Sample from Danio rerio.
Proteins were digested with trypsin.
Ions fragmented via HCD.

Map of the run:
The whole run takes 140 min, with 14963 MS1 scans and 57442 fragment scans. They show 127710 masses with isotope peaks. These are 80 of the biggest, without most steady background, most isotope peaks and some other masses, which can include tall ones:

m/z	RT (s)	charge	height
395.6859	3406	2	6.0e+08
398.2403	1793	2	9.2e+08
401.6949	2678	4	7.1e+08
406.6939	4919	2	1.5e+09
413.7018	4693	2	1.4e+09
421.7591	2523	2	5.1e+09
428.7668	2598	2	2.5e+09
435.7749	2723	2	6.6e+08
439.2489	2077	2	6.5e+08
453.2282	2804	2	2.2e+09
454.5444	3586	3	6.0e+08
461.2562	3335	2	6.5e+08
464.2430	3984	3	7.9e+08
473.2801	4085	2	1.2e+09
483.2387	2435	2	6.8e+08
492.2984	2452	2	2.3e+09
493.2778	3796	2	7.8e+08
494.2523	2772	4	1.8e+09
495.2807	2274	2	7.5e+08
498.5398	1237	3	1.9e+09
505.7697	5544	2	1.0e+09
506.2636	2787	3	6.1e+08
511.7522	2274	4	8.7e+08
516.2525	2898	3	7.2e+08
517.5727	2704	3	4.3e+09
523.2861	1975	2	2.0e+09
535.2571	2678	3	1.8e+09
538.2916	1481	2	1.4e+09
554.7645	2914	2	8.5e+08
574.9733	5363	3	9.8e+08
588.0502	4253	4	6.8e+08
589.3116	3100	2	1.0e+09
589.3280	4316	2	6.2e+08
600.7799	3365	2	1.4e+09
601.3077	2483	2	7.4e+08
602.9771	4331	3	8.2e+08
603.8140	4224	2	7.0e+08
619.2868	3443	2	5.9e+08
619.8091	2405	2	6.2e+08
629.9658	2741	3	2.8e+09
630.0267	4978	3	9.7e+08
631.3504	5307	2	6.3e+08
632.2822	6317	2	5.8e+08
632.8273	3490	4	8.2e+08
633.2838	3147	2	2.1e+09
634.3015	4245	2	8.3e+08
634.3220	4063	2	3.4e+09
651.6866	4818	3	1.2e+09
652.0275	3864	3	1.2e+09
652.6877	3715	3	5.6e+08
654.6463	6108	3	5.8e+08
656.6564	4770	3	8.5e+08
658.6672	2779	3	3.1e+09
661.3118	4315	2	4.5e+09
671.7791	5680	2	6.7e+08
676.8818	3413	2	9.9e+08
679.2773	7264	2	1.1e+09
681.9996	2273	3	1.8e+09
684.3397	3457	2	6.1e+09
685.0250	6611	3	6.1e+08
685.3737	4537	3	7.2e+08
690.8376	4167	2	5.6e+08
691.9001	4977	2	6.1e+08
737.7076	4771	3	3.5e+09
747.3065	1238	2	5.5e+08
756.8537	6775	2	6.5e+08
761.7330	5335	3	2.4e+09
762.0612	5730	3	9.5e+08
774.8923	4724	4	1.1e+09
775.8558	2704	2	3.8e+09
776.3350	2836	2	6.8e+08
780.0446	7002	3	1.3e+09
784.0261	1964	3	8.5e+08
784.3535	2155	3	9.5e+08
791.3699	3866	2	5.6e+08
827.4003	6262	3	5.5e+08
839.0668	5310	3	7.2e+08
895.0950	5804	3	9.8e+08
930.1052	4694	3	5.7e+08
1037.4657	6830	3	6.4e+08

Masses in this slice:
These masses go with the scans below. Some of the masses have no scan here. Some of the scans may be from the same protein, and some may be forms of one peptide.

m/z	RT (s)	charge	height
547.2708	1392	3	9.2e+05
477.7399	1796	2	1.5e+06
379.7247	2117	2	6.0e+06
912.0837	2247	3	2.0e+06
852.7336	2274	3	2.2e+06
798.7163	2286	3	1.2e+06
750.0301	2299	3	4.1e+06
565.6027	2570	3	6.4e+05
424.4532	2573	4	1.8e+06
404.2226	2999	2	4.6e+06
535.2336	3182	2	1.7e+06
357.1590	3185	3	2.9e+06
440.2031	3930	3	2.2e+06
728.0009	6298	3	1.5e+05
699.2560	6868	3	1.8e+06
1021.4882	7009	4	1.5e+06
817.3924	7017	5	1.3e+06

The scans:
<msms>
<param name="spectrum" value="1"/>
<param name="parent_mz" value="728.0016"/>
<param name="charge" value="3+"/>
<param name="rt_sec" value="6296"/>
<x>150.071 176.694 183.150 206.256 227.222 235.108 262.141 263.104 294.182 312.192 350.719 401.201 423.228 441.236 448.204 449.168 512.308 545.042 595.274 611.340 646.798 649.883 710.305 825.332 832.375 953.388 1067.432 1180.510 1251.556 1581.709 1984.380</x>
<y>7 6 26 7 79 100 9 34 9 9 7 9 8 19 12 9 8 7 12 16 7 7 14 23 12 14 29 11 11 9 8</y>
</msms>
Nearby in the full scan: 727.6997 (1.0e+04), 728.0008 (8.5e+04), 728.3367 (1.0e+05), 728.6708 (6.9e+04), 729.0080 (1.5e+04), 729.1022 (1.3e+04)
Suggested sequence: DFEPITEVAINQDDFGEDK [0.99]
Source protein: Elongator complex protein 1 isoform X1 (elp1, A0AC58H9C1)
Ions assigned:
- 235.11: a2
- 262.14: y2
- 263.10: b2
- 294.18: PIT-H2O internal
- 312.19: PIT internal
- 401.20: TEVA internal
- 441.24: EPIT internal
- 448.20: y4
- 449.17: DFGE internal
- 595.27: y5
- 611.34: PITEVA internal
- 710.31: y6
- 825.33: y7
- 832.38: b7
- 953.39: y8
- 1067.43: y9
- 1180.51: y10
- 1251.56: y11

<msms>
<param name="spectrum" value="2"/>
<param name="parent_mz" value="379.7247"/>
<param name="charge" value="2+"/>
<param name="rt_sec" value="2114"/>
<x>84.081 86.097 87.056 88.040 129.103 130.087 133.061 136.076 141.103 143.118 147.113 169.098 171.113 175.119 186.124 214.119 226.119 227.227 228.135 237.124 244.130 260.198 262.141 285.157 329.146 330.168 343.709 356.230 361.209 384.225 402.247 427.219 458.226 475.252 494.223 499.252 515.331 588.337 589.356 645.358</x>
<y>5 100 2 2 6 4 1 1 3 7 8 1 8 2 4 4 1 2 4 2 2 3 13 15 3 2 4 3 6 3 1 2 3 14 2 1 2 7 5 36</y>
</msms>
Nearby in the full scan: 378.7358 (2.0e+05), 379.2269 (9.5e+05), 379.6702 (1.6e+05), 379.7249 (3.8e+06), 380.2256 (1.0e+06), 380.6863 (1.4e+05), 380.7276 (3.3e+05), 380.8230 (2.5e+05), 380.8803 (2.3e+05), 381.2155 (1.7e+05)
Suggested sequence: LGINVDK [0.99]
Source protein: NADH dehydrogenase [ubiquinone] iron-sulfur protein 5 (ndufs5, Q502P6)
Ions assigned:
- 84.08: Imm-K-NH3
- 86.10: Imm-L/I
- 87.06: Imm-N
- 88.04: Imm-D
- 129.10: y1-H2O
- 130.09: y1-NH3
- 143.12: a2
- 147.11: y1
- 171.11: b2
- 186.12: NV-CO internal
- 214.12: NV internal
- 228.14: IN internal
- 244.13: y2-H2O
- 262.14: y2
- 285.16: GIN internal
- 329.15: NVD internal
- 361.21: y3
- 384.23: GINV internal
- 458.23: y4-NH3
- 475.25: y4
- 588.34: y5
- 645.36: y6

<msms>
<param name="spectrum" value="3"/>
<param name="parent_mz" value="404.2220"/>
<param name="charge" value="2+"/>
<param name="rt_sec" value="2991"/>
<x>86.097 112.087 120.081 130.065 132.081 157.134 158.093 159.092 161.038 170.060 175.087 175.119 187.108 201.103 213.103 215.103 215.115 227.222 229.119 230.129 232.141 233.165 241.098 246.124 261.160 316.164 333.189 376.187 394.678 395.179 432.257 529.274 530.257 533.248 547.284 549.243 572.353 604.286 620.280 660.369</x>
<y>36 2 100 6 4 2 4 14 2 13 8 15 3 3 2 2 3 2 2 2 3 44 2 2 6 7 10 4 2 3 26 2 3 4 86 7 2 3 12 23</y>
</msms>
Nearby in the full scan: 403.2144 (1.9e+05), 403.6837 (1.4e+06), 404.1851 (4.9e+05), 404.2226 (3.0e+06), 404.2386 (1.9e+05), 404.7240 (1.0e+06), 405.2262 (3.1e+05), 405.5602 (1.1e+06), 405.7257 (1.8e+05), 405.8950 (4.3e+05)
Suggested sequence: FIDGSLR [0.75]
Source protein: Bromodomain adjacent to zinc finger domain protein 2B isoform X1 (baz2bb, A0AC58GHW9), if the peptide is right
Ions assigned:
- 86.10: Imm-L/I
- 112.09: Imm-R-NH3
- 120.08: Imm-F
- 158.09: y1-NH3
- 175.12: y1
- 229.12: ID internal
- 233.17: a2
- 261.16: b2
- 376.19: b3
- 432.26: y4
- 529.27: y5-H2O
- 530.26: y5-NH3
- 547.28: y5
- 660.37: y6

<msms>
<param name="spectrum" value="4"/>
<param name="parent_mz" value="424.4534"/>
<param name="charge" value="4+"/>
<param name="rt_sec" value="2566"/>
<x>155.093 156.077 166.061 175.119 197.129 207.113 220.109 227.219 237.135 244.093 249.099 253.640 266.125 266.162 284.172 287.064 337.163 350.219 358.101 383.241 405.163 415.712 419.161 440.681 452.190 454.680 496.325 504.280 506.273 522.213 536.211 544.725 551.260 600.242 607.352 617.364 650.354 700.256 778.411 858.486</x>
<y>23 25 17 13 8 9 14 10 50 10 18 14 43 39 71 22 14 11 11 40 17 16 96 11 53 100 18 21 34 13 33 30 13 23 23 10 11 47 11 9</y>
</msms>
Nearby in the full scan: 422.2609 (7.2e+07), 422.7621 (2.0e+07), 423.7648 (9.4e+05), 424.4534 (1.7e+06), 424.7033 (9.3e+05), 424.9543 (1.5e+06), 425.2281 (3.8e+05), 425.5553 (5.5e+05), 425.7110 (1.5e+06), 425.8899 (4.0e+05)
Suggested sequence: HQADVC[+45.9877]HAYQIVHK [0.90]
Source protein: Legumain (lgmn, Q6NYJ7)
Ions assigned:
- 237.14: VH internal
- 249.10: b2-NH3
- 266.13: b2
- 266.16: y2-H2O
- 284.17: y2
- 287.06: C[+45.9877]H internal
- 337.16: b3
- 350.22: IVH internal
- 358.10: C[+45.9877]HA internal
- 383.24: y3
- 419.16: b7++
- 452.19: b4
- 454.68: b8++
- 496.33: y4
- 504.28: YQIV internal
- 536.21: b9++
- 551.26: b5
- 600.24: b10++
- 607.35: y5-NH3
- 700.26: b6
- 858.49: y7

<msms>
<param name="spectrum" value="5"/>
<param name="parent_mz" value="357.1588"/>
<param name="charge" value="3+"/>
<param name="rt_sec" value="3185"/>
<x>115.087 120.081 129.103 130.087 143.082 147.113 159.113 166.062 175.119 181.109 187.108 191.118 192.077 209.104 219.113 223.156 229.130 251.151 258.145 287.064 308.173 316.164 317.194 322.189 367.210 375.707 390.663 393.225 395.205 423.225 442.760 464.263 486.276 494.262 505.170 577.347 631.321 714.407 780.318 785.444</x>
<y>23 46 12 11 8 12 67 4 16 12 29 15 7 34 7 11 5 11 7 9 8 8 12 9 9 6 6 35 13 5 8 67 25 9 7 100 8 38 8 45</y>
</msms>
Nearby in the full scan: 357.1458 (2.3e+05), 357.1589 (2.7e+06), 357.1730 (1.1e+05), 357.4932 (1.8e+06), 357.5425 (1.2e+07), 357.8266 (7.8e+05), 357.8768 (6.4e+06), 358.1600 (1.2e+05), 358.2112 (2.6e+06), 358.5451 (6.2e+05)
Suggested sequence: AAFC[+45.9877]HAFEK [0.90]
Source protein: NADH dehydrogenase [ubiquinone] iron-sulfur protein 5 (ndufs5, Q502P6)
Ions assigned:
- 115.09: a2
- 120.08: Imm-F
- 129.10: y1-H2O
- 130.09: y1-NH3
- 143.08: b2
- 147.11: y1
- 258.15: y2-H2O
- 316.16: y5++
- 390.66: y6++
- 423.23: y3
- 494.26: y4
- 631.32: y5
- 780.32: y6
Probably co-isolated: VSVAHLFAAR, charge 3, m/z 357.54; its peaks: y1 175.12, b2 187.11, y3 317.19, y4 464.26, y5 577.35, y6 714.41, y7 785.44

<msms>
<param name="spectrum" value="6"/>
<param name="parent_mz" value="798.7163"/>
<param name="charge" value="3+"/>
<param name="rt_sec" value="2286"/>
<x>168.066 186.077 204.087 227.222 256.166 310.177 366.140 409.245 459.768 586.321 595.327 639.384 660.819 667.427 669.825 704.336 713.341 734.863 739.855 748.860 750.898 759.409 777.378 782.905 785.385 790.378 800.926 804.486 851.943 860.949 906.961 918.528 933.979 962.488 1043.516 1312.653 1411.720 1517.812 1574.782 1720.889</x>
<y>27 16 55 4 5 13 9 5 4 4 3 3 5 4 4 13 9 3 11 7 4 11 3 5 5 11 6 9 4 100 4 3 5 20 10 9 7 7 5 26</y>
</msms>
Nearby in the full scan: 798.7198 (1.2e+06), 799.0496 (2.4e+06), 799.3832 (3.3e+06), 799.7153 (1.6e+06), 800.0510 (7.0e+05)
Suggested sequence: GVVINRPN(+876.32)GSDVYK [0.90]
Source protein: Legumain (lgmn, Q6NYJ7)
Ions assigned:
- 168.07: oxonium HexNAc-2H2O
- 186.08: oxonium HexNAc-H2O
- 204.09: oxonium HexNAc
- 256.17: b3
- 310.18: y2
- 366.14: oxonium HexHexNAc
- 409.25: y3
- 639.38: b6
- 759.41: Y0++
- 860.95: Y1++
- 933.98: Y1+Fuc++
- 962.49: Y2++
- 1043.52: Y3++
- 1517.81: Y0
- 1720.89: Y1

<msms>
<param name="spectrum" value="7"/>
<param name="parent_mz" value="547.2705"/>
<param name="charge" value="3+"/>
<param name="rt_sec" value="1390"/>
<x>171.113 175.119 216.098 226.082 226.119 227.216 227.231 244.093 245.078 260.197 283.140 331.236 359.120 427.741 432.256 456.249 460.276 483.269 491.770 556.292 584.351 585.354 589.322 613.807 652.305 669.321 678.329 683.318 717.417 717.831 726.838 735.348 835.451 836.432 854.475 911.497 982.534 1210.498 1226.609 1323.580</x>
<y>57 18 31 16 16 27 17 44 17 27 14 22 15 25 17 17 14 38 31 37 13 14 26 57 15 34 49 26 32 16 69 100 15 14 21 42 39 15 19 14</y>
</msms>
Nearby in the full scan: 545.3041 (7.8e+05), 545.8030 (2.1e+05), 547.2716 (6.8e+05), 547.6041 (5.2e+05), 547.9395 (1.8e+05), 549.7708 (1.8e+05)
Suggested sequence: GLNEDEAGHKEEALK [0.99]
Source protein: Spartin (spartb, Q0P3W0)
Ions assigned:
- 171.11: b2
- 216.10: NE-CO internal
- 226.08: NE-H2O internal
- 244.09: NE internal
- 245.08: ED internal
- 260.20: y2
- 331.24: y3
- 359.12: NED internal
- 427.74: y7++
- 456.25: y8++
- 460.28: y4
- 491.77: y9++
- 556.29: y10++
- 589.32: y5
- 613.81: y11++
- 669.32: y12-H2O++
- 678.33: y12++
- 717.42: y6
- 726.84: y13-NH3++
- 735.35: y13++
- 854.48: y7
- 911.50: y8
- 982.53: y9
- 1226.61: y11

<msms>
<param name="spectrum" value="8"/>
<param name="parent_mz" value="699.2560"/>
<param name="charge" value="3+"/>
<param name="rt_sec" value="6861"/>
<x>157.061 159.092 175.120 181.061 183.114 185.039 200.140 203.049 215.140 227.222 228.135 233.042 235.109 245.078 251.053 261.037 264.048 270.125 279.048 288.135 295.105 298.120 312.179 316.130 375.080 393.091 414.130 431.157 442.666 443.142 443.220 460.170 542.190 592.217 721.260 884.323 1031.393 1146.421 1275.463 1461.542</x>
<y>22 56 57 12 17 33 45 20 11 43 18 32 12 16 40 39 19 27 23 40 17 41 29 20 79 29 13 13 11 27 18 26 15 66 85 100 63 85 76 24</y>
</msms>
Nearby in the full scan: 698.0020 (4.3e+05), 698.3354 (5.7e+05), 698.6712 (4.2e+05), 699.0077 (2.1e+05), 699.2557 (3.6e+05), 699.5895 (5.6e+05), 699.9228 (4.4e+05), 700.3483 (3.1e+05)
Suggested sequence: EC[+45.9877]NIEWEDFYEC[+45.9877]MHR [0.90]
Source protein: NADH dehydrogenase [ubiquinone] iron-sulfur protein 5 (ndufs5, Q502P6)
Ions assigned:
- 159.09: Imm-W
- 175.12: y1
- 200.14: NI-CO internal
- 228.14: NI internal
- 245.08: ED internal
- 251.05: a2
- 261.04: b2-H2O
- 264.05: C[+45.9877]N internal
- 279.05: b2
- 288.14: EW-CO internal
- 298.12: EW-H2O internal
- 312.18: y2
- 316.13: EW internal
- 375.08: b3-H2O
- 393.09: b3
- 431.16: WED internal
- 442.67: y6++
- 443.22: y3
- 592.22: y4
- 721.26: y5
- 884.32: y6
- 1031.39: y7
- 1146.42: y8
- 1275.46: y9
- 1461.54: y10

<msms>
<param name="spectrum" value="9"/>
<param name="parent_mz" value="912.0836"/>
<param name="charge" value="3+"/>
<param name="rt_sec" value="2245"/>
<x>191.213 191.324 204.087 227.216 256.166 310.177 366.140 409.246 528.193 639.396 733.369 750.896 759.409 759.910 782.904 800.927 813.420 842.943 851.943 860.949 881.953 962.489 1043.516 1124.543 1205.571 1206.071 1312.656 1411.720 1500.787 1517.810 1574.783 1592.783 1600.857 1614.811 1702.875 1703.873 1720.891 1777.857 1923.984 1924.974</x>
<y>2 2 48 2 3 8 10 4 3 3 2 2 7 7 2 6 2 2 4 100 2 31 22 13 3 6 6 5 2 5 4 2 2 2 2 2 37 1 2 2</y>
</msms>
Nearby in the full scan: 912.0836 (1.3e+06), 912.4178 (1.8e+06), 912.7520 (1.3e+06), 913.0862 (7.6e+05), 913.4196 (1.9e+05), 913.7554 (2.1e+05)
Suggested sequence: GVVINRPN(+1216.42)GSDVYK [0.90]
Source protein: Legumain (lgmn, Q6NYJ7)
Ions assigned:
- 204.09: oxonium HexNAc
- 256.17: b3
- 310.18: y2
- 366.14: oxonium HexHexNAc
- 409.25: y3
- 528.19: oxonium Hex2HexNAc
- 639.40: b6
- 759.41: Y0++
- 759.91: Y0++ iso1
- 860.95: Y1++
- 962.49: Y2++
- 1043.52: Y3++
- 1124.54: Y4++
- 1205.57: Y5++
- 1206.07: Y5++ iso1
- 1517.81: Y0
- 1720.89: Y1
- 1923.98: Y2
- 1924.97: Y2 iso1

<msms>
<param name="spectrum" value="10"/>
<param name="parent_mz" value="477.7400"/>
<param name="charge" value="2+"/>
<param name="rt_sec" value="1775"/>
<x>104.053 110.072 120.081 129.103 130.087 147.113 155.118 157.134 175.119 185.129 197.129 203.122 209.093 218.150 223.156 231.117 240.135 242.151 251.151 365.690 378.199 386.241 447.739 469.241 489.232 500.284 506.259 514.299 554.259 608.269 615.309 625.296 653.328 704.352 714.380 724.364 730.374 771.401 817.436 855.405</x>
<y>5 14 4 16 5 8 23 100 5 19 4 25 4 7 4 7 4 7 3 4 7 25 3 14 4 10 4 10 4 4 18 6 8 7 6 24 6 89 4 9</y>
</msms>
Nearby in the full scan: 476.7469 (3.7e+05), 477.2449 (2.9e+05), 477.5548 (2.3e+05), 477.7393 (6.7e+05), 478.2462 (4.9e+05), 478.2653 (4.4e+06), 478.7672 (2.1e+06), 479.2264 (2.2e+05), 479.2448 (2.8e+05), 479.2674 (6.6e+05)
Suggested sequence: VMAFQGSSK [0.99]
Source protein: Legumain (lgmn, Q6NYJ7)
Ions assigned:
- 104.05: Imm-M
- 120.08: Imm-F
- 129.10: y1-H2O
- 130.09: y1-NH3
- 147.11: y1
- 203.12: a2
- 231.12: b2
- 378.20: y4
- 489.23: y5-NH3
- 506.26: y5
- 653.33: y6
- 724.36: y7
- 855.41: y8
Probably co-isolated: AIGVDNPAAK, charge 2, m/z 478.27; its peaks: b2 185.13, y2 218.15, b3 242.15, y4 386.24, y5 500.28, y6 615.31, y7 714.38, y8 771.40

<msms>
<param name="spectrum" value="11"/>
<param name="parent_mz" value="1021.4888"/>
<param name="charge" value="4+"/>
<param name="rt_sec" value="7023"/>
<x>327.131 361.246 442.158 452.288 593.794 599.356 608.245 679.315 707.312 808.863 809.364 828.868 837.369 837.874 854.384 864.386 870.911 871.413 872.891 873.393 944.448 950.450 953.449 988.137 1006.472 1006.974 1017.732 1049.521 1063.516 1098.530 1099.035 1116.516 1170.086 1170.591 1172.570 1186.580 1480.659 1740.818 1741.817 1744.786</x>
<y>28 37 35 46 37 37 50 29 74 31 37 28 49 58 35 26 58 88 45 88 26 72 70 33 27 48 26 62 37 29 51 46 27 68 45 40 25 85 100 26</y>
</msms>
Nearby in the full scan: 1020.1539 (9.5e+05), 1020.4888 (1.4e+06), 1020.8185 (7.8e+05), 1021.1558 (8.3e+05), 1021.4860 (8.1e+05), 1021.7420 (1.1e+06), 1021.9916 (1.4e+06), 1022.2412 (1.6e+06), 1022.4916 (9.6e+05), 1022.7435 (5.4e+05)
Suggested sequence: SGPNDHVFVYFTDHGAPGLLAFPNDDLHVDDLMDTIK [0.90]
Source protein: Legumain (lgmn, Q6NYJ7)
Ions assigned:
- 327.13: PND internal
- 361.25: y3
- 442.16: PNDD internal
- 452.29: PGLLA internal
- 593.79: y10++
- 599.36: PGLLAF internal
- 608.25: b6
- 679.32: a7
- 707.31: b7
- 808.86: b14++
- 809.36: b14++ iso1
- 837.37: b15++
- 837.87: b15++ iso1
- 854.38: b8
- 864.39: b16-NH3++
- 870.91: y15++
- 871.41: y15++ iso1
- 872.89: b16++
- 873.39: b16++ iso1
- 944.45: y16++
- 950.45: y8
- 953.45: b9
- 1006.47: b19++
- 1006.97: b19++ iso1
- 1049.52: y9
- 1098.53: b21++
- 1099.04: b21++ iso1
- 1116.52: b10
- 1170.09: y21++
- 1170.59: y21++ iso1
- 1186.58: y10
- 1740.82: y15
- 1741.82: y15 iso1
- 1744.79: b16

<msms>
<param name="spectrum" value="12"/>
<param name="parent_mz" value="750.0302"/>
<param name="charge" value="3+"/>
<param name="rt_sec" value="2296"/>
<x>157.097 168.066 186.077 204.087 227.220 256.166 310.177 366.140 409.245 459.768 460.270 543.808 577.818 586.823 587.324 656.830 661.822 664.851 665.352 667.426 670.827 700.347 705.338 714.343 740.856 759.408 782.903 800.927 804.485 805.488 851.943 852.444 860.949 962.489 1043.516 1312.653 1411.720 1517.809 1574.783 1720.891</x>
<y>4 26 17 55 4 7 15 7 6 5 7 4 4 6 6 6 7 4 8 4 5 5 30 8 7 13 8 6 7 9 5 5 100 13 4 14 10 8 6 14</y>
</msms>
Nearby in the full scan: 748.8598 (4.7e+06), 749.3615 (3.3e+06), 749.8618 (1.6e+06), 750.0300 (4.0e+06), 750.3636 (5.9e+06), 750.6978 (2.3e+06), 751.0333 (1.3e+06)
Suggested sequence: GVVINRPN(+730.26)GSDVYK [0.90]
Source protein: Legumain (lgmn, Q6NYJ7)
Ions assigned:
- 157.10: b2
- 168.07: oxonium HexNAc-2H2O
- 186.08: oxonium HexNAc-H2O
- 204.09: oxonium HexNAc
- 256.17: b3
- 310.18: y2
- 366.14: oxonium HexHexNAc
- 409.25: y3
- 759.41: Y0++
- 860.95: Y1++
- 962.49: Y2++
- 1043.52: Y3++
- 1517.81: Y0
- 1720.89: Y1

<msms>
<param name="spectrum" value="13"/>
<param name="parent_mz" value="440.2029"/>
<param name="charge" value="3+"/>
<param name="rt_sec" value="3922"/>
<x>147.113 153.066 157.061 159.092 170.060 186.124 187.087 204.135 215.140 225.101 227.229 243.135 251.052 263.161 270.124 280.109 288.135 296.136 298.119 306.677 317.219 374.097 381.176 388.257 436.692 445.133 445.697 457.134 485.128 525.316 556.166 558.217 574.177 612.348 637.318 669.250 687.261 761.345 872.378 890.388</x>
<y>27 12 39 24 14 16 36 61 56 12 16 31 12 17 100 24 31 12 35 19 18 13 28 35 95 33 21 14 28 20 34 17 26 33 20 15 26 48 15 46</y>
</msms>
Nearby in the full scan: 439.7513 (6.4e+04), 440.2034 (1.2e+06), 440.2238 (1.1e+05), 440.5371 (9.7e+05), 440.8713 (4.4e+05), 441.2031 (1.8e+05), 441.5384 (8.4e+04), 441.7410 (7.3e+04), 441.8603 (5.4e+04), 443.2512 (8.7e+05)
Suggested sequence: EWIEC[+45.9877]SHAIGK [0.90]
Source protein: NADH dehydrogenase [ubiquinone] iron-sulfur protein 5 (ndufs5, Q502P6)
Ions assigned:
- 147.11: y1
- 159.09: Imm-W
- 186.12: y2-H2O
- 204.14: y2
- 215.14: IE-CO internal
- 225.10: SH internal
- 243.14: IE internal
- 263.16: y5++
- 288.14: a2
- 296.14: SHA internal
- 298.12: b2-H2O
- 306.68: y6++
- 317.22: y3
- 374.10: C[+45.9877]SH internal
- 381.18: y7++
- 388.26: y4
- 436.69: y8-H2O++
- 445.13: C[+45.9877]SHA internal
- 445.70: y8++
- 525.32: y5
- 612.35: y6
- 761.35: y7
- 872.38: y8-H2O
- 890.39: y8

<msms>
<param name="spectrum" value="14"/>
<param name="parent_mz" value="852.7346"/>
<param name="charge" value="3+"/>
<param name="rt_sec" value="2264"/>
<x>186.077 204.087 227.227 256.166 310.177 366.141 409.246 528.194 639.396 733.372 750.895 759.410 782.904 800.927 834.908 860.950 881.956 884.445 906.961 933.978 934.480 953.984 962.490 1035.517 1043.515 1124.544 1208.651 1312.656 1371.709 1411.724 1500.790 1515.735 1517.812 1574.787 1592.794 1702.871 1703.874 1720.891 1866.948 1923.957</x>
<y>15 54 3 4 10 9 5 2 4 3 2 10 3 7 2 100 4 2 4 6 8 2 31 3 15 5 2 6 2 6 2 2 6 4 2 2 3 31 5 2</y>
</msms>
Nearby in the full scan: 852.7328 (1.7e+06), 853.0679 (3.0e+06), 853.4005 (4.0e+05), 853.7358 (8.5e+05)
Suggested sequence: GVVINRPN(+1038.38)GSDVYK [0.90]
Source protein: Legumain (lgmn, Q6NYJ7)
Ions assigned:
- 186.08: oxonium HexNAc-H2O
- 204.09: oxonium HexNAc
- 256.17: b3
- 310.18: y2
- 366.14: oxonium HexHexNAc
- 409.25: y3
- 528.19: oxonium Hex2HexNAc
- 639.40: b6
- 759.41: Y0++
- 860.95: Y1++
- 933.98: Y1+Fuc++
- 934.48: Y1+Fuc++ iso1
- 962.49: Y2++
- 1035.52: y9
- 1043.52: Y3++
- 1124.54: Y4++
- 1208.65: b12
- 1371.71: b13
- 1517.81: Y0
- 1720.89: Y1
- 1866.95: Y1+Fuc
- 1923.96: Y2

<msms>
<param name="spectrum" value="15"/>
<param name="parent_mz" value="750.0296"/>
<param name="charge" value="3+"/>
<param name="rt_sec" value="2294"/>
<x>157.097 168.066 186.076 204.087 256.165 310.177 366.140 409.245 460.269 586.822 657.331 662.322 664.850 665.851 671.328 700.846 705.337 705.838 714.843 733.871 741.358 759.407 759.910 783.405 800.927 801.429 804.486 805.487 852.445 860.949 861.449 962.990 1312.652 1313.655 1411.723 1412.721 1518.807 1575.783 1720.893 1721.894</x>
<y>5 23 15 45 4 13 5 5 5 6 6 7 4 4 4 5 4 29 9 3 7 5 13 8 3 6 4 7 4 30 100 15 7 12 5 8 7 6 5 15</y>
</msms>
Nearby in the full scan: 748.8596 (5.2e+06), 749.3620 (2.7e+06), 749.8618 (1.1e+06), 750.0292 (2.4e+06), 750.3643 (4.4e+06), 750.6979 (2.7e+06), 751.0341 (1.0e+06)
Suggested sequence: GVVINRPN(+730.26)GSDVYK [0.90]
Source protein: Legumain (lgmn, Q6NYJ7)
Ions assigned:
- 157.10: b2
- 168.07: oxonium HexNAc-2H2O
- 186.08: oxonium HexNAc-H2O
- 204.09: oxonium HexNAc
- 256.17: b3
- 310.18: y2
- 366.14: oxonium HexHexNAc
- 409.25: y3
- 759.41: Y0++
- 860.95: Y1++
- 1720.89: Y1

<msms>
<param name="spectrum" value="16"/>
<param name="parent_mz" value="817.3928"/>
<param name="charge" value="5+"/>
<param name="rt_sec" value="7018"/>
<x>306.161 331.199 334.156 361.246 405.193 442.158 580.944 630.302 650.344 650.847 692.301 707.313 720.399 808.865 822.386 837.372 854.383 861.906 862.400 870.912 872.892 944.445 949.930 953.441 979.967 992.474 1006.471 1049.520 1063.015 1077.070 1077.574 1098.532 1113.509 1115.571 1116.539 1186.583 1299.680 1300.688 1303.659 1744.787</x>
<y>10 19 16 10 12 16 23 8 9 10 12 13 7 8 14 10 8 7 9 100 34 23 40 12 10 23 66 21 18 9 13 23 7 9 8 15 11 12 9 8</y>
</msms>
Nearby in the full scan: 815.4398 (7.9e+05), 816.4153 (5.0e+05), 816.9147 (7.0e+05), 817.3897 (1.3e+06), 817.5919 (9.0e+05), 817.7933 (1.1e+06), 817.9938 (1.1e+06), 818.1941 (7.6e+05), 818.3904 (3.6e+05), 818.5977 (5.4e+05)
The same neutral mass as scan 11, in a different charge state and at about the same time. Recurring here: that scan's b16++, b19++, b21++, y3, y9, y10, y15++ and y16++.
Suggested sequence: SGPNDHVFVYFTDHGAPGLLAFPNDDLHVDDLMDTIK [0.90]
Source protein: Legumain (lgmn, Q6NYJ7)
Ions assigned:
- 361.25: y3
- 442.16: PNDD internal
- 580.94: y15+++
- 692.30: PNDDLH internal
- 707.31: b7
- 720.40: y6
- 808.87: b14++
- 822.39: y14++
- 837.37: b15++
- 854.38: b8
- 861.91: y15-H2O++
- 862.40: y15-NH3++
- 870.91: y15++
- 872.89: b16++
- 944.45: y16++
- 949.93: b18++
- 979.97: y17++
- 1006.47: b19++
- 1049.52: y9
- 1063.02: b20++
- 1098.53: b21++
- 1186.58: y10
- 1744.79: b16

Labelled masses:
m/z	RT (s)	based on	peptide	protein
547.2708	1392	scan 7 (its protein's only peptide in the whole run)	GLNEDEAGHKEEALK	spartb (rests on one peptide)
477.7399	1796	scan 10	VMAFQGSSK	lgmn
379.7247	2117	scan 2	LGINVDK	ndufs5
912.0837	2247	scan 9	GVVINRPN(+1216.42)GSDVYK	lgmn
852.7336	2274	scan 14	GVVINRPN(+1038.38)GSDVYK	lgmn
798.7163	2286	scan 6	GVVINRPN(+876.32)GSDVYK	lgmn
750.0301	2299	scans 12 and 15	GVVINRPN(+730.26)GSDVYK	lgmn
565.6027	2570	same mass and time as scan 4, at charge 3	HQADVC[+45.9877]HAYQIVHK	lgmn
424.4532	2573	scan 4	HQADVC[+45.9877]HAYQIVHK	lgmn
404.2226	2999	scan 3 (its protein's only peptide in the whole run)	FIDGSLR (uncertain)	baz2bb, if the peptide is right (rests on one peptide)
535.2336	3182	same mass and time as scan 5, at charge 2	AAFC[+45.9877]HAFEK	ndufs5
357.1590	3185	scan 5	AAFC[+45.9877]HAFEK	ndufs5
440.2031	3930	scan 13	EWIEC[+45.9877]SHAIGK	ndufs5
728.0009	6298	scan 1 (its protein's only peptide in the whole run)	DFEPITEVAINQDDFGEDK	elp1 (rests on one peptide)
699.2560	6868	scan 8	EC[+45.9877]NIEWEDFYEC[+45.9877]MHR	ndufs5
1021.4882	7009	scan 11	SGPNDHVFVYFTDHGAPGLLAFPNDDLHVDDLMDTIK	lgmn
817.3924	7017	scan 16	SGPNDHVFVYFTDHGAPGLLAFPNDDLHVDDLMDTIK	lgmn

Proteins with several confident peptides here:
- Scans 2, 5, 8 and 13: 4 peptides of NADH dehydrogenase [ubiquinone] iron-sulfur protein 5 (ndufs5, Q502P6). These scans cover residues 10-16, 30-49 and 55-69 of its 106 residues.
- Scans 4, 6, 9, 10, 11, 12, 14, 15 and 16: 4 peptides of Legumain (lgmn, Q6NYJ7). These scans cover residues 48-61, 87-100, 137-173 and 282-290 of its 438 residues.